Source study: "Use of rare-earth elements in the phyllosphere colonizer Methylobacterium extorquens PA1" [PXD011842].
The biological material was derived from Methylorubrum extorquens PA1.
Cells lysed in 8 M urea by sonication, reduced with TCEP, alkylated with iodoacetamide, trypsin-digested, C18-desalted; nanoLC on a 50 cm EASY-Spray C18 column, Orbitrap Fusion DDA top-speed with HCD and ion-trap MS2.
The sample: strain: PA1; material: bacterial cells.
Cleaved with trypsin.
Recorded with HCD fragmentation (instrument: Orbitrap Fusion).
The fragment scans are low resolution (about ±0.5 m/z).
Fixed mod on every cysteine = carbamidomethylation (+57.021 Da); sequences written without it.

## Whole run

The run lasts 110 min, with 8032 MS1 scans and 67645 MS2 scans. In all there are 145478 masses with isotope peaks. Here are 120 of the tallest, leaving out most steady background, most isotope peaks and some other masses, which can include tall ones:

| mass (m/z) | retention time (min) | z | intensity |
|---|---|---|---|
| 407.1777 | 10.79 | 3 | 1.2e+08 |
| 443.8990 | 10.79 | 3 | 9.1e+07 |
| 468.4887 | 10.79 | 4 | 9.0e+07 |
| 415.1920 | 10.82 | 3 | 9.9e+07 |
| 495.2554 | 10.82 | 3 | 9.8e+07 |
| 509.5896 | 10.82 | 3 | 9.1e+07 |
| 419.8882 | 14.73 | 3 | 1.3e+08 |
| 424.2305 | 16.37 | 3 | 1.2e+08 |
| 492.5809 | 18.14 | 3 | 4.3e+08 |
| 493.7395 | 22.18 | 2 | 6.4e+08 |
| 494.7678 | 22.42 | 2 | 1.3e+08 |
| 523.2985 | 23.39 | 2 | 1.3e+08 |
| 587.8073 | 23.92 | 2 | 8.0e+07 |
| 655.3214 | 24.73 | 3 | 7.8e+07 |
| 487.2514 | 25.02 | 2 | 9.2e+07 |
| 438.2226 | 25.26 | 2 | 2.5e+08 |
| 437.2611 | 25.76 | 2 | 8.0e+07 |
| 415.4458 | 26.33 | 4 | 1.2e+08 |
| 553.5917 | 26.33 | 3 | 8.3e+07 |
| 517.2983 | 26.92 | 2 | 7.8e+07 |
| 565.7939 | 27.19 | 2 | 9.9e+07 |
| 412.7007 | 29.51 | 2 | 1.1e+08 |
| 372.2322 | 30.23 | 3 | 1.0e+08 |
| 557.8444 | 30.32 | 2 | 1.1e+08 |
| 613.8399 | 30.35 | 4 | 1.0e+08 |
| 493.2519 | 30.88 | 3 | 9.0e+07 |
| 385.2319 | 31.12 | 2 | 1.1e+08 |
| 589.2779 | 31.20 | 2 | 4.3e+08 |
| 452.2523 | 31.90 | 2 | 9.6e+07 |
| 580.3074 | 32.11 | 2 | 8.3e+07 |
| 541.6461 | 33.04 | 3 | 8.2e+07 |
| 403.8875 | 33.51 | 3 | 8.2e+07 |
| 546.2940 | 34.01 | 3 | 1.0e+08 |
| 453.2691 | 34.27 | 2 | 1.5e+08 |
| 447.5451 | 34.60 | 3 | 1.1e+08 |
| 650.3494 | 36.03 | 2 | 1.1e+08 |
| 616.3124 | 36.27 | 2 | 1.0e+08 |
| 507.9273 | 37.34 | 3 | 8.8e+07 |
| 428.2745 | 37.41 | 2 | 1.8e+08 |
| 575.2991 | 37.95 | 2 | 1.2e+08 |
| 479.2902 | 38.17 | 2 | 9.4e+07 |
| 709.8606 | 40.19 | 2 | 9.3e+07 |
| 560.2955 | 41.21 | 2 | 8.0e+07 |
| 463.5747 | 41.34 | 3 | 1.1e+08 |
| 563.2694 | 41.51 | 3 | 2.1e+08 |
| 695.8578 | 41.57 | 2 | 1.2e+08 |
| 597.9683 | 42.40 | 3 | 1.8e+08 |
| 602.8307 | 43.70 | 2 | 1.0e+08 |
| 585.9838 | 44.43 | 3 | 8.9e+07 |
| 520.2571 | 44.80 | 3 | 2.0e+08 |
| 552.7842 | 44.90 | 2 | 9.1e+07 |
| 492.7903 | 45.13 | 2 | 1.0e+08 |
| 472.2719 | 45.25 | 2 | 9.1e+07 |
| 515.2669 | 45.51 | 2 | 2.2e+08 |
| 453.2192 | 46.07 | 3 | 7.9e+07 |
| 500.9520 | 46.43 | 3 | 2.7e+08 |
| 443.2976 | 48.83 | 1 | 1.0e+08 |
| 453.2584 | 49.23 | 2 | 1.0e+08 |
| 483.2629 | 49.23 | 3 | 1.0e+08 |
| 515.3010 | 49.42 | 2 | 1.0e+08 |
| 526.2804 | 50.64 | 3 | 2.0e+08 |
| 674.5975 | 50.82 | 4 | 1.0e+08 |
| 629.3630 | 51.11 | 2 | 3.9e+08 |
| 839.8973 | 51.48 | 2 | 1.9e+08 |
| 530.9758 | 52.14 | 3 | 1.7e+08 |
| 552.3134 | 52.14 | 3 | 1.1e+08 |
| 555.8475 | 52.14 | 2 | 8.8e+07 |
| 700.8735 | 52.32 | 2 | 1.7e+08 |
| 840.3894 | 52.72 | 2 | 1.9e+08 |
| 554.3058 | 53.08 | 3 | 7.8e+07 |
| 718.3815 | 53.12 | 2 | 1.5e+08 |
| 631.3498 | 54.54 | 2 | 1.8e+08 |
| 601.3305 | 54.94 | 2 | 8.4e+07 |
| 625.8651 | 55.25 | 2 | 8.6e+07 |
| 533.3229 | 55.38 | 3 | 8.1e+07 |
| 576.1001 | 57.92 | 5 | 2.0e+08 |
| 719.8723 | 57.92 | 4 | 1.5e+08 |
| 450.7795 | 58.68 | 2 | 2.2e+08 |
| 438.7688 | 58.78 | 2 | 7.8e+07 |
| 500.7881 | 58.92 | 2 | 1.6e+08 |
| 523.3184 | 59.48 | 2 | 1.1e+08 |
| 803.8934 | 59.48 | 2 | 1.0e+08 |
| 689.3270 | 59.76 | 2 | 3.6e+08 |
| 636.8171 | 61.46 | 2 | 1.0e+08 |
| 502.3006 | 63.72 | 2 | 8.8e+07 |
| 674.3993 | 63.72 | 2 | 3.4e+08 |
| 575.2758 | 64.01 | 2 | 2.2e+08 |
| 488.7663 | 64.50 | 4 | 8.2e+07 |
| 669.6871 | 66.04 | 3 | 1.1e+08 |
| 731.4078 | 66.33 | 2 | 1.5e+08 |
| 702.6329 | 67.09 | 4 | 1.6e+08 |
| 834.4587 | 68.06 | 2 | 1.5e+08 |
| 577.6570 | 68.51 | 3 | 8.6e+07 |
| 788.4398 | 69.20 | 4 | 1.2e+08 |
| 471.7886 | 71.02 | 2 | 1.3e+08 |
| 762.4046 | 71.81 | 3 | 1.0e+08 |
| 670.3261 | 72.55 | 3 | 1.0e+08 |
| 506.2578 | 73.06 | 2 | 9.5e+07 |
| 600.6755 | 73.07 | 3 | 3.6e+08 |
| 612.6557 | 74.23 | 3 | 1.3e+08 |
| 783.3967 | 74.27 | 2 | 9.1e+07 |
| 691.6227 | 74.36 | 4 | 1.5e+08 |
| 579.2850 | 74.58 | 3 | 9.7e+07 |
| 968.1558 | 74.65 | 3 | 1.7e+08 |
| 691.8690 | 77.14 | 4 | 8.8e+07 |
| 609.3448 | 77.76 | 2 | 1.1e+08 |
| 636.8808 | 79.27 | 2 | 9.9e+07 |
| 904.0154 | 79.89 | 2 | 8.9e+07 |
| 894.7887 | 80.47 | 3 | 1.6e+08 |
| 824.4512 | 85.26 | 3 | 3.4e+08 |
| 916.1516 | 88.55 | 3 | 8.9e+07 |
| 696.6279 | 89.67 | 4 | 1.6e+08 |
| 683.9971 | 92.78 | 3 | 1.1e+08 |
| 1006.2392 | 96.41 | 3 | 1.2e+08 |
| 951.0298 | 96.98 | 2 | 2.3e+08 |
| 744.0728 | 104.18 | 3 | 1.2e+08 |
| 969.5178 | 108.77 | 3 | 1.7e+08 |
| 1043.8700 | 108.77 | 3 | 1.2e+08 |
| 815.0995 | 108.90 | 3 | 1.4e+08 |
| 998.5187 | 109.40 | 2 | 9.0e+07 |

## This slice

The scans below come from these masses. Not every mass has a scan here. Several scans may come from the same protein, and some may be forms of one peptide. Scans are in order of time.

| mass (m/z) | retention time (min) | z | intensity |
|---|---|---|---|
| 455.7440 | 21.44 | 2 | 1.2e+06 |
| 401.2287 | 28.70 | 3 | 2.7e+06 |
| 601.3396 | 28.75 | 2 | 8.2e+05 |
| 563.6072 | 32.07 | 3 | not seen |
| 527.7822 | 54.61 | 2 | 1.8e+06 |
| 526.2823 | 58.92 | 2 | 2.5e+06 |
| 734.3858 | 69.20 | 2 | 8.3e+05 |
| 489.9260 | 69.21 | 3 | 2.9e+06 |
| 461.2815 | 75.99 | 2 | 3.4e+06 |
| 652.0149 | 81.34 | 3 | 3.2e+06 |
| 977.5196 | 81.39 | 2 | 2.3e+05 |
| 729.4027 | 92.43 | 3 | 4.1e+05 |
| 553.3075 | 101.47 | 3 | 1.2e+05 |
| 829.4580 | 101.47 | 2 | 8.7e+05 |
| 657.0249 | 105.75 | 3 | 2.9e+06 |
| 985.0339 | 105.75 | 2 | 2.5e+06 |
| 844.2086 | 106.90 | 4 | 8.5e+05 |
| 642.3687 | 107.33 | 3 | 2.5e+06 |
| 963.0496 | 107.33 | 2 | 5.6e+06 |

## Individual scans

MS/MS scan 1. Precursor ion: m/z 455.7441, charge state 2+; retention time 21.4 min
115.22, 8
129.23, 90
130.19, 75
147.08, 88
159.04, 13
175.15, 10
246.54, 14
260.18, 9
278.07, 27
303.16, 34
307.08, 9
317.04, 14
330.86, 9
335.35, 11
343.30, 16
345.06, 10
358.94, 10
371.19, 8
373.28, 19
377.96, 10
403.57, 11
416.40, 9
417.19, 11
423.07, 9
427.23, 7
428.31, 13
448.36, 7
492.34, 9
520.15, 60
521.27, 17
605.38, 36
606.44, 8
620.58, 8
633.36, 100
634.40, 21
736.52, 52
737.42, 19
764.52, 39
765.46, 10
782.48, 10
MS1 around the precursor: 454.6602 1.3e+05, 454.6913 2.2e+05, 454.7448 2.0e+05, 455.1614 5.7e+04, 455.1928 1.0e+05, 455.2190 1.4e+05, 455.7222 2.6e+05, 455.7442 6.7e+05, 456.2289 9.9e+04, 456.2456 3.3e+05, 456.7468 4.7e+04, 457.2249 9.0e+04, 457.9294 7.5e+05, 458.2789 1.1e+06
Possible sequences:
#1 SREFLMK (confidence 95%)
Annotated peaks: 633.36 [b5], 129.23 [y1-18], 147.08 [y1], 520.15 [b4], 764.52 [b6], 278.07 [y2], 634.40 [b5 iso1], 373.28 [b3 or y3-18], 521.27 [b4 iso1], 765.46 [b6 iso1], 345.06 [a3], 260.18 [y2-18]

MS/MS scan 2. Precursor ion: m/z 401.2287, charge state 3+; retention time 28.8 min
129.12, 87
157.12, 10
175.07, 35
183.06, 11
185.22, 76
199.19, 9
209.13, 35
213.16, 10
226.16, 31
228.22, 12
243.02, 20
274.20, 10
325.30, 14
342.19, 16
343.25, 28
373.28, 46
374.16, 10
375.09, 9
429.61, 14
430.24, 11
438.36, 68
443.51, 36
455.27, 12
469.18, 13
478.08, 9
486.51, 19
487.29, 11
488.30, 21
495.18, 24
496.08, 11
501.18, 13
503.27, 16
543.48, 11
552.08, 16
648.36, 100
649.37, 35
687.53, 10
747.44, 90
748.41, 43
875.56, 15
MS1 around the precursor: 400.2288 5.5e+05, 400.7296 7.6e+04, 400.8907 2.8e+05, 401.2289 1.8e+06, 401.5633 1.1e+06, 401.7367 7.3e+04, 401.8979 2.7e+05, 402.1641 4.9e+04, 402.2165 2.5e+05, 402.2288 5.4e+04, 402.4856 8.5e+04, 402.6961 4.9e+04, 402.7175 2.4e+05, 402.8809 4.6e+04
Possible sequences:
#1 VLNKVCDVVR (confidence 99%)
Annotated peaks: 648.36 [y5], 747.44 [y6], 185.22 [a2], 438.36 [y7^2], 373.28 [y3], 748.41 [y6 iso1], 649.37 [y5 iso1], 175.07 [y1], 495.18 [y8^2], 488.30 [y4], 486.51 [y8-18^2], 552.08 [y9^2], 875.56 [y7], 455.27 [b4], 228.22 [b4^2], 157.12 [y1-18], 274.20 [y2], 213.16 [b2]

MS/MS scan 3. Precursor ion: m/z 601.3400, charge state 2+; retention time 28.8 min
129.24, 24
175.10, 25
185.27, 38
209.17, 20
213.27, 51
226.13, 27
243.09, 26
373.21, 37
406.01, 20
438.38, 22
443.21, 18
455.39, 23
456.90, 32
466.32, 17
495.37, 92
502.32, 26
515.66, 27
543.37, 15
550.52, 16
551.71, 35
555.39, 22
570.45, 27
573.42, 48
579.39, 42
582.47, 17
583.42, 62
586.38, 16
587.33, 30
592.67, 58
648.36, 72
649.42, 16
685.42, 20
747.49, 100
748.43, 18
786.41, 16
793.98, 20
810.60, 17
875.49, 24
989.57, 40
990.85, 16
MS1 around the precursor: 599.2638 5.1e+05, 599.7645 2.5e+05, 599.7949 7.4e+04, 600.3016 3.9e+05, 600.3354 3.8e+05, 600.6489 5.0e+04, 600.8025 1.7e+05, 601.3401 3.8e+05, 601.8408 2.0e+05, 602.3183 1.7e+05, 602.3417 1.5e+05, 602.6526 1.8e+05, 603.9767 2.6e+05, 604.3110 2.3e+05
Same neutral mass as scan 2, at another charge and at about the same time. Recurring here: that scan's b4, y1, y3, y5, y6, y7, y8^2 and y9^2.
Possible sequences:
#1 VLNKVCDVVR (confidence 99%)
Annotated peaks: 747.49 [y6], 495.37 [y8^2], 648.36 [y5], 592.67 [precursor-18^2], 213.27 [b2], 989.57 [y8], 185.27 [a2], 373.21 [y3], 551.71 [y9^2], 175.10 [y1], 875.49 [y7], 455.39 [b4], 438.38 [b4-17 or y7^2], 748.43 [y6 iso1], 649.42 [y5 iso1]

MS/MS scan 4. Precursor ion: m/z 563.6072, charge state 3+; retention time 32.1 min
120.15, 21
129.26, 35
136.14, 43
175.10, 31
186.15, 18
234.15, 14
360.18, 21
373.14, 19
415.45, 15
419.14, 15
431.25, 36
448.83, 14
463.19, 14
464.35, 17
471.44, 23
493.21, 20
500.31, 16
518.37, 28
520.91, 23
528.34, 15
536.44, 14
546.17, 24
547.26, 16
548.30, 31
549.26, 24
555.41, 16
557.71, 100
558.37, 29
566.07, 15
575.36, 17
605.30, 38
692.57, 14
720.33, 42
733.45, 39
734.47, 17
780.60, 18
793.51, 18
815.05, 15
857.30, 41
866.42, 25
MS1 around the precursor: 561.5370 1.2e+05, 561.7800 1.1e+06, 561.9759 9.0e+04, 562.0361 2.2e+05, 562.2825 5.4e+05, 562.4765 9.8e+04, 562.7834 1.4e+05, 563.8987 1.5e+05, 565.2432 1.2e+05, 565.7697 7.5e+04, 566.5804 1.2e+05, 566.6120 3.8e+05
Possible sequences:
#1 ESGRYEAYGKEMLR (confidence 90%)
Annotated peaks: 557.71 [precursor-18^3], 136.14 [immonium Y], 733.45 [y6], 175.10 [y1], 548.30 [y4], 520.91 [y13^3], 780.60 [y13^2], 793.51 [b7], 734.47 [y6 iso1], 575.36 [b5-18], 419.14 [y3], 448.83 [y7^2], 692.57 [b12-18^2]

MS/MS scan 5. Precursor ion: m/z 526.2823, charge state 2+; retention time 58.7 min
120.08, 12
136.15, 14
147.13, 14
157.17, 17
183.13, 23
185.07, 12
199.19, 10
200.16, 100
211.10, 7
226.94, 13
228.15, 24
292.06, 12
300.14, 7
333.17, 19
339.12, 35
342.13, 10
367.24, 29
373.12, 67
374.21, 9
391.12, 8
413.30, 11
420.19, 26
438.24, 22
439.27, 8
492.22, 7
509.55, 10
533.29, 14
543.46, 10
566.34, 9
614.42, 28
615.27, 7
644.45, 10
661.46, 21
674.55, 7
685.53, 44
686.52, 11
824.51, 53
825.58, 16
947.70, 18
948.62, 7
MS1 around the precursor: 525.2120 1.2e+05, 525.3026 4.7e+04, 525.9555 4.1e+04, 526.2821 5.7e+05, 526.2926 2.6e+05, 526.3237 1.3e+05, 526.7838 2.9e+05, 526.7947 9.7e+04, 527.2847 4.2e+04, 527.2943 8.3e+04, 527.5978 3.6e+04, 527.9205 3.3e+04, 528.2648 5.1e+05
Possible sequences:
#1 NLYQISWK (confidence 99%)
Annotated peaks: 200.16 [a2], 373.12 [b3-18], 824.51 [y6], 614.42 [b5-18], 420.19 [y3], 228.15 [b2], 661.46 [y5], 333.17 [y2], 825.58 [y6 iso1], 136.15 [immonium Y], 533.29 [y4], 147.13 [y1], 391.12 [b3], 211.10 [b2-17]

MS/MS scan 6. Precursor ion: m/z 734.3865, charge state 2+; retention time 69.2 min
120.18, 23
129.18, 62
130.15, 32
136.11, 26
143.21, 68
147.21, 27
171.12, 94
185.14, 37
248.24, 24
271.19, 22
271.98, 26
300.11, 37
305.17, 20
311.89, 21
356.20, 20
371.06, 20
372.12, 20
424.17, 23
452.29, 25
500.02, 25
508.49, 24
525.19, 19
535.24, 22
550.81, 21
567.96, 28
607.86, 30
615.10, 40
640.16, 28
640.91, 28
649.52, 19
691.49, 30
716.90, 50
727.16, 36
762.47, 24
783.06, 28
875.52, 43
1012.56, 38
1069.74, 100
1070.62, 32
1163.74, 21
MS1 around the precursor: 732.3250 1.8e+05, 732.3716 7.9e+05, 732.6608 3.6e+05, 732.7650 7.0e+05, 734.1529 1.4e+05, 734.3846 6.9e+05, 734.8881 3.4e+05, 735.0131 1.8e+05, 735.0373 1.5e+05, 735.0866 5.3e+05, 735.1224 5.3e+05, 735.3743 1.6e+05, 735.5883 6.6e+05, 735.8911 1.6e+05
Possible sequences:
#1 GIEVGHIFYFGTK (confidence 99%)
Annotated peaks: 1069.74 [y9], 171.12 [b2], 143.21 [a2], 129.18 [y1-18], 875.52 [y7], 615.10 [y5], 1012.56 [y8], 300.11 [b3], 1070.62 [y9 iso1], 147.21 [y1], 136.11 [immonium Y], 452.29 [y4], 762.47 [y6], 248.24 [y2], 120.18 [immonium F], 535.24 [y9^2], 1163.74 [b10], 305.17 [y3], 649.52 [y11^2]

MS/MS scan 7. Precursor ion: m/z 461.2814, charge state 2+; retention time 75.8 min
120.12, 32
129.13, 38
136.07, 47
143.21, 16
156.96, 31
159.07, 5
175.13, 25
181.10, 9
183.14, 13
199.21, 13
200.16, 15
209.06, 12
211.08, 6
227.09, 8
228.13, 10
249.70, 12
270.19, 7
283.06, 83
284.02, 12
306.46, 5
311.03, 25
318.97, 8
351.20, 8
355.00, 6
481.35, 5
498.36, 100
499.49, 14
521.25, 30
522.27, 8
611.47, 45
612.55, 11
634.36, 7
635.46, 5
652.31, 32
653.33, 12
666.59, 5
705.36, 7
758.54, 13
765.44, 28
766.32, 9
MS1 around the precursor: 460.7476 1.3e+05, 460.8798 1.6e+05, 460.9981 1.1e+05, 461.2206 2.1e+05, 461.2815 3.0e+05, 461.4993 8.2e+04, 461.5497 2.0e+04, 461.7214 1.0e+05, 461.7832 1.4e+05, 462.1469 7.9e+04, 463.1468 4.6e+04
Possible sequences:
#1 YFLPILR (confidence 99%)
Annotated peaks: 498.36 [y4], 283.06 [a2], 611.47 [y5], 120.12 [immonium F], 521.25 [b4], 175.13 [y1], 311.03 [b2], 499.49 [y4 iso1], 758.54 [y6], 249.70 [y4^2], 612.55 [y5 iso1], 522.27 [b4 iso1], 270.19 [y2-18], 634.36 [b5], 481.35 [y4-17], 306.46 [y5^2]

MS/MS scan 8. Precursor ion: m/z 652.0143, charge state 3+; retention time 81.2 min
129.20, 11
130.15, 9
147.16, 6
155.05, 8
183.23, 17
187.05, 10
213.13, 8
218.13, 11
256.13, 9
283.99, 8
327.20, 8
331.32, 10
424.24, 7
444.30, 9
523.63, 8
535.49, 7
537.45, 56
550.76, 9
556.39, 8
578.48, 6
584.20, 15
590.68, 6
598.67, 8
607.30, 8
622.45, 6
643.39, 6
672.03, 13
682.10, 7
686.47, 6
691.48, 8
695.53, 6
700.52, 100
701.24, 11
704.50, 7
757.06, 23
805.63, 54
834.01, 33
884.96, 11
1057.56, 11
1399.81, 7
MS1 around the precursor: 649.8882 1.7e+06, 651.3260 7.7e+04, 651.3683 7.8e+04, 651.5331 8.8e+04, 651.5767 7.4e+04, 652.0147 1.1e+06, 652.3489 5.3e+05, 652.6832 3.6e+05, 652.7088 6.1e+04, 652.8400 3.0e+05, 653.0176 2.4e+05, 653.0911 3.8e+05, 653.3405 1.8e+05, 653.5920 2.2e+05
Possible sequences:
#1 ADTGPIGGDLSHEFIILAK (confidence 99%)
Annotated peaks: 700.52 [y13^2], 537.45 [y15^3], 805.63 [y15^2], 834.01 [y16^2], 757.06 [y14^2], 584.20 [a7 or y17-18^3], 672.03 [y12^2], 218.13 [y2], 884.96 [y17^2], 1057.56 [y9], 331.32 [y3], 187.05 [b2], 444.30 [y4], 327.20 [b4-18], 556.39 [y16^3], 691.48 [y13-18^2], 704.50 [y6], 424.24 [b5-18], 1399.81 [y13], 643.39 [y11^2], 686.47 [y6-18], 147.16 [y1]

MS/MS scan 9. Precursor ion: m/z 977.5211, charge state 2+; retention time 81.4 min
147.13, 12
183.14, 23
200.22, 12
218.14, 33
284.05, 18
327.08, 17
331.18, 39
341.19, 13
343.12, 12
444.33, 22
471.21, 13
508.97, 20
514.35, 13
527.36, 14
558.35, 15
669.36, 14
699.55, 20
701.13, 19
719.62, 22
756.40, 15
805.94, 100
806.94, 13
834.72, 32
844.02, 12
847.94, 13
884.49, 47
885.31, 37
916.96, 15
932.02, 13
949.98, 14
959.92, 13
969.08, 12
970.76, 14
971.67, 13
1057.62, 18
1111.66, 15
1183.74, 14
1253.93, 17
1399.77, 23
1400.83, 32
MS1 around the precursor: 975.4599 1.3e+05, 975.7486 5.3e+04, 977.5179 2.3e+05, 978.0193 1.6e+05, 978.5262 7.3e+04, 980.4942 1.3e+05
The same neutral mass as scan 8, at another charge and at about the same time. Shared peaks include that scan's y1, y2, y3, y4, y9, y13, y15^2 and y17^2.
Possible sequences:
#1 ADTGPIGGDLSHEFIILAK (confidence 99%)
Annotated peaks: 805.94 [y15^2], 884.49 [y17^2], 331.18 [y3], 218.14 [y2], 1399.77 [y13], 444.33 [y4], 699.55 [b14^2], 1057.62 [y9], 327.08 [b4-18], 669.36 [b8], 527.36 [a6], 970.76 [y8], 200.22 [y2-18], 147.13 [y1]

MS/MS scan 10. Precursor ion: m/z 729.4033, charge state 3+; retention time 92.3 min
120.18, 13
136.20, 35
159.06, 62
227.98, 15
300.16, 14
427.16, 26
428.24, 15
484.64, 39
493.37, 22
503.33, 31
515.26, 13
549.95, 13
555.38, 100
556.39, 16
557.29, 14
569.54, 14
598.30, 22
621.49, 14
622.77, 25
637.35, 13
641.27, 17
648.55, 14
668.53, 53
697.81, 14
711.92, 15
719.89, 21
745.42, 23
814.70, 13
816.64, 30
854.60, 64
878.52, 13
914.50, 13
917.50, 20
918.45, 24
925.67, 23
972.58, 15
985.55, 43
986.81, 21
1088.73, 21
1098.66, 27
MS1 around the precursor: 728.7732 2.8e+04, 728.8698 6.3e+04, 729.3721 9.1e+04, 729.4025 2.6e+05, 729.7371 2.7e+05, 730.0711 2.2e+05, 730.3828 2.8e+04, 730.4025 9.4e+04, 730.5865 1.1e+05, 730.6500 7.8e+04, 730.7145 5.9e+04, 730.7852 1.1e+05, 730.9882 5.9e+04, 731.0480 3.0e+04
Possible sequences:
#1 AGMIRQEAAGIYAWLPLGLR (confidence 90%)
Annotated peaks: 555.38 [y5], 854.60 [y7], 159.06 [immonium W], 668.53 [y6], 985.55 [b10], 136.20 [immonium Y], 816.64 [b15^2], 1098.66 [b11], 925.67 [y8], 493.37 [b10^2], 1088.73 [y9], 556.39 [y5 iso1], 549.95 [b11^2]

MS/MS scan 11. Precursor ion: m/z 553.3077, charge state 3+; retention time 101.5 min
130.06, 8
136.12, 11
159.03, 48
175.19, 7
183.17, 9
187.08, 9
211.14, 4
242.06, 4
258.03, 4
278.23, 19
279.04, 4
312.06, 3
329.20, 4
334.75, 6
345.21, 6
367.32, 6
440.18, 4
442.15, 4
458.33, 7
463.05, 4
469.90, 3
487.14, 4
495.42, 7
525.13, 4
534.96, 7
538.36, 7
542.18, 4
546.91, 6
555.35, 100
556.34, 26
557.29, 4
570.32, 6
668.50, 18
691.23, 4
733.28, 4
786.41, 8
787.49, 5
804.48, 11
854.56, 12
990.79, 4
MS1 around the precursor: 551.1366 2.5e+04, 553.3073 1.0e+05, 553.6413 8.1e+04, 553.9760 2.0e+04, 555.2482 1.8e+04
Compared with scan 10, the neutral mass is about 528.29 Da lighter. Shared peaks include that scan's y5, y6 and y7. Moved by the same mass: that scan's b11 to 570.32 (b6 here).
Possible sequences:
#1 QEAAGIYAWLPLGLR (confidence 99%)
Annotated peaks: 555.35 [y5], 159.03 [immonium W], 556.34 [y5 iso1], 278.23 [y5^2], 668.50 [y6], 854.56 [y7], 804.48 [b8], 136.12 [immonium Y], 786.41 [b8-18], 175.19 [y1], 538.36 [y5-17], 458.33 [y4], 367.32 [b7^2], 570.32 [b6], 334.75 [y6^2], 345.21 [y3], 787.49 [b8-18 iso1], 733.28 [b7], 258.03 [b2], 329.20 [b3], 440.18 [b5-17], 312.06 [b3-17]

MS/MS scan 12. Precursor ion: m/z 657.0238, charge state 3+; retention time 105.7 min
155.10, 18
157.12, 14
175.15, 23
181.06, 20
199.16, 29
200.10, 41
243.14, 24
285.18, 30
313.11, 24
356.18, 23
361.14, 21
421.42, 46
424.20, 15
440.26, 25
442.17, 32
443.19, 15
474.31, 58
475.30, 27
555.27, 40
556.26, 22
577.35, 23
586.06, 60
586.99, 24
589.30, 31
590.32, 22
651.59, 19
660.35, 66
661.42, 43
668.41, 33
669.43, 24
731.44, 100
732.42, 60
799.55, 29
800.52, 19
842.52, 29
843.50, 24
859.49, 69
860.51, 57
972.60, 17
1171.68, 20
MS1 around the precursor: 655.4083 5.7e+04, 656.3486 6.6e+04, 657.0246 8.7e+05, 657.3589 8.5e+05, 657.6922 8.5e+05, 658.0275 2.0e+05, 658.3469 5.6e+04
Possible sequences:
#1 AGAIEILMPTIQAADLWR (confidence 99%)
Annotated peaks: 731.44 [y6], 859.49 [y7], 660.35 [y5], 732.42 [y6 iso1], 586.06 [y10^2], 474.31 [y3], 200.10 [b3], 555.27 [b6], 668.41 [b7], 442.17 [b5], 589.30 [y4], 285.18 [a4], 799.55 [b8], 313.11 [b4], 175.15 [y1], 361.14 [y2], 181.06 [y2^2], 651.59 [y11^2], 800.52 [b8 iso1], 972.60 [y8], 424.20 [b5-18], 157.12 [y1-18 or b4^2]

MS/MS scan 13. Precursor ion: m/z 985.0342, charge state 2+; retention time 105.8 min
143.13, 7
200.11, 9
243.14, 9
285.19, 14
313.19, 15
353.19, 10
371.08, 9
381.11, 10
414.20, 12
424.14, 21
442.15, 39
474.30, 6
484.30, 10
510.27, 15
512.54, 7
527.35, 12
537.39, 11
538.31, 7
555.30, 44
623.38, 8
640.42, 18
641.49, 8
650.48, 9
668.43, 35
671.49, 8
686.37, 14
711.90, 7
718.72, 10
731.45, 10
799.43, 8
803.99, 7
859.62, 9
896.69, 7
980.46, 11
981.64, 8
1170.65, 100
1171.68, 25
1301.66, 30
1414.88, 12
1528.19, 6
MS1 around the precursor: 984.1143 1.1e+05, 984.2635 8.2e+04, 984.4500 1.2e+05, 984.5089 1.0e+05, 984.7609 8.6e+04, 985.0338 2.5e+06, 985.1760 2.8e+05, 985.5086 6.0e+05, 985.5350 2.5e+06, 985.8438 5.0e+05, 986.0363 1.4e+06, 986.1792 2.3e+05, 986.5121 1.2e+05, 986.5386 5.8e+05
Same neutral mass as scan 12, at another charge and at about the same time. Shared peaks include scan 12's b4, b5, b6, b7, b8, y3, y6 and y7.
Possible sequences:
#1 AGAIEILMPTIQAADLWR (confidence 99%)
Annotated peaks: 1170.65 [y10], 555.30 [b6], 442.15 [b5], 668.43 [b7], 1301.66 [y11], 1171.68 [y10 iso1], 424.14 [b5-18], 640.42 [a7], 313.19 [b4], 285.19 [a4], 527.35 [a6], 414.20 [a5], 1414.88 [y12], 537.39 [b6-18 or y9^2], 731.45 [y6], 859.62 [y7], 200.11 [b3], 650.48 [b7-18], 799.43 [b8], 896.69 [b9], 474.30 [y3]

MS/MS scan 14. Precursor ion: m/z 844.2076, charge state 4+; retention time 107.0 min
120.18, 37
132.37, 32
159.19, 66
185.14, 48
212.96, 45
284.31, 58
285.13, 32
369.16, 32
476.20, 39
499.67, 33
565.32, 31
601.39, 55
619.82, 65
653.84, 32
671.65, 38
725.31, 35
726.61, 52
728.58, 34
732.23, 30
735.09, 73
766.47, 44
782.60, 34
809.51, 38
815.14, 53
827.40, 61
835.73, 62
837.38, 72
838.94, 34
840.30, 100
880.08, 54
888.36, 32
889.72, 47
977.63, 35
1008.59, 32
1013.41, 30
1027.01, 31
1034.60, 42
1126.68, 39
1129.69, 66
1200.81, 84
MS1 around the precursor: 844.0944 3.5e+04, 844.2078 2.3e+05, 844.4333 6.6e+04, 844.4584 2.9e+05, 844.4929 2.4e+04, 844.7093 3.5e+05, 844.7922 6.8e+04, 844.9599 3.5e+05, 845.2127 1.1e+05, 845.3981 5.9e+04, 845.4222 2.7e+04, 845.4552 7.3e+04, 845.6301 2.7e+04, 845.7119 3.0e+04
Possible sequences:
#1 LVAATIEASHDEAGIIWPDAIAPFDVALINLK (confidence 60%)
#2 none of these (confidence 40%)
Annotated peaks: 1200.81 [y11], 1129.69 [y10], 159.19 [immonium W], 284.31 [b3], 185.14 [a2], 889.72 [b17^2], 671.65 [y6], 120.18 [immonium F]

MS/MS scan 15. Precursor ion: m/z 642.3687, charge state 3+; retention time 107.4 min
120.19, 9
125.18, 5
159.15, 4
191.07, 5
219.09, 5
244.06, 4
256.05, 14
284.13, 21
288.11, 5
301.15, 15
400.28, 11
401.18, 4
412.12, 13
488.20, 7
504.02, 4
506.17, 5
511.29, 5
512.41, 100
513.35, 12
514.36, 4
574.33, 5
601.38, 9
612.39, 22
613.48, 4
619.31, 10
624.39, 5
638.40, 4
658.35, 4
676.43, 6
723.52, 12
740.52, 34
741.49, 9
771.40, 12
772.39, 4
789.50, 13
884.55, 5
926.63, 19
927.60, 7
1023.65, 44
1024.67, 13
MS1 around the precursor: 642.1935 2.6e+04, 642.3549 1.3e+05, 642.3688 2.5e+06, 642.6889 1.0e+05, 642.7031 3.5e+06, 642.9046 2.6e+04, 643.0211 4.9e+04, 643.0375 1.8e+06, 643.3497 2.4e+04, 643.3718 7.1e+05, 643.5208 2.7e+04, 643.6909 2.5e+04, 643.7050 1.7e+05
Possible sequences:
#1 FATADLIGLPWQVIVGPK (confidence 98%)
Annotated peaks: 512.41 [y9^2], 1023.65 [y9], 740.52 [y7], 612.39 [y6], 284.13 [y3-17], 926.63 [y8], 301.15 [y3], 789.50 [b8], 1024.67 [y9 iso1], 513.35 [y5], 723.52 [y7-17], 771.40 [b8-18], 400.28 [y4], 619.31 [b6], 120.19 [immonium F], 601.38 [b6-18], 741.49 [y7 iso1], 927.60 [y8 iso1], 488.20 [b5-18], 219.09 [b2], 884.55 [b9-18], 506.17 [b5], 191.07 [a2], 613.48 [y6 iso1], 514.36 [y5 iso1], 244.06 [y2], 772.39 [b8-18 iso1], 401.18 [y4 iso1], 159.15 [immonium W]

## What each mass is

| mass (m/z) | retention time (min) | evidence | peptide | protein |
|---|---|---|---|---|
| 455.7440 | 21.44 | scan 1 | SREFLMK | proS |
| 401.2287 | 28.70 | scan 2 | VLNKVCDVVR | proS |
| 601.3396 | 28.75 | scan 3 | VLNKVCDVVR | proS |
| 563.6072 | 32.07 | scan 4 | ESGRYEAYGKEMLR | proS |
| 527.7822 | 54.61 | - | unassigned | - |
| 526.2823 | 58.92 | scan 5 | NLYQISWK | proS |
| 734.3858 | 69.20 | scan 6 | GIEVGHIFYFGTK | proS |
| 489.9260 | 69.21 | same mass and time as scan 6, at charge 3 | GIEVGHIFYFGTK | proS |
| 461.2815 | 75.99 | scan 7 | YFLPILR | proS |
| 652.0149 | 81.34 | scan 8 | ADTGPIGGDLSHEFIILAK | proS |
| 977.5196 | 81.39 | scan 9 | ADTGPIGGDLSHEFIILAK | proS |
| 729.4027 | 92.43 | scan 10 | AGMIRQEAAGIYAWLPLGLR | proS |
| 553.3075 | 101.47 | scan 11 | QEAAGIYAWLPLGLR | proS |
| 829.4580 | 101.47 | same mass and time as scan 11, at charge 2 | QEAAGIYAWLPLGLR | proS |
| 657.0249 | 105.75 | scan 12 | AGAIEILMPTIQAADLWR | proS |
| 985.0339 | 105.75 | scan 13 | AGAIEILMPTIQAADLWR | proS |
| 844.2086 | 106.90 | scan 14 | LVAATIEASHDEAGIIWPDAIAPFDVALINLK (uncertain) | proS, if the peptide is right |
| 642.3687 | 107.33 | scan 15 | FATADLIGLPWQVIVGPK | proS |
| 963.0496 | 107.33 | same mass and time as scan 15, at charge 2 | FATADLIGLPWQVIVGPK | proS |

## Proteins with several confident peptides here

- Scans 1, 2, 3, 4, 5, 6, 7, 8, 9, 10, 11, 12, 13 and 15: 11 peptides of Proline--tRNA ligase (proS, A9W1L5, Methylorubrum extorquens). These scans cover residues 6-12, 29-58, 64-95, 131-138, 152-158, 197-215, 281-293 and 392-409 of its 441 residues. Scan 14 may belong here too.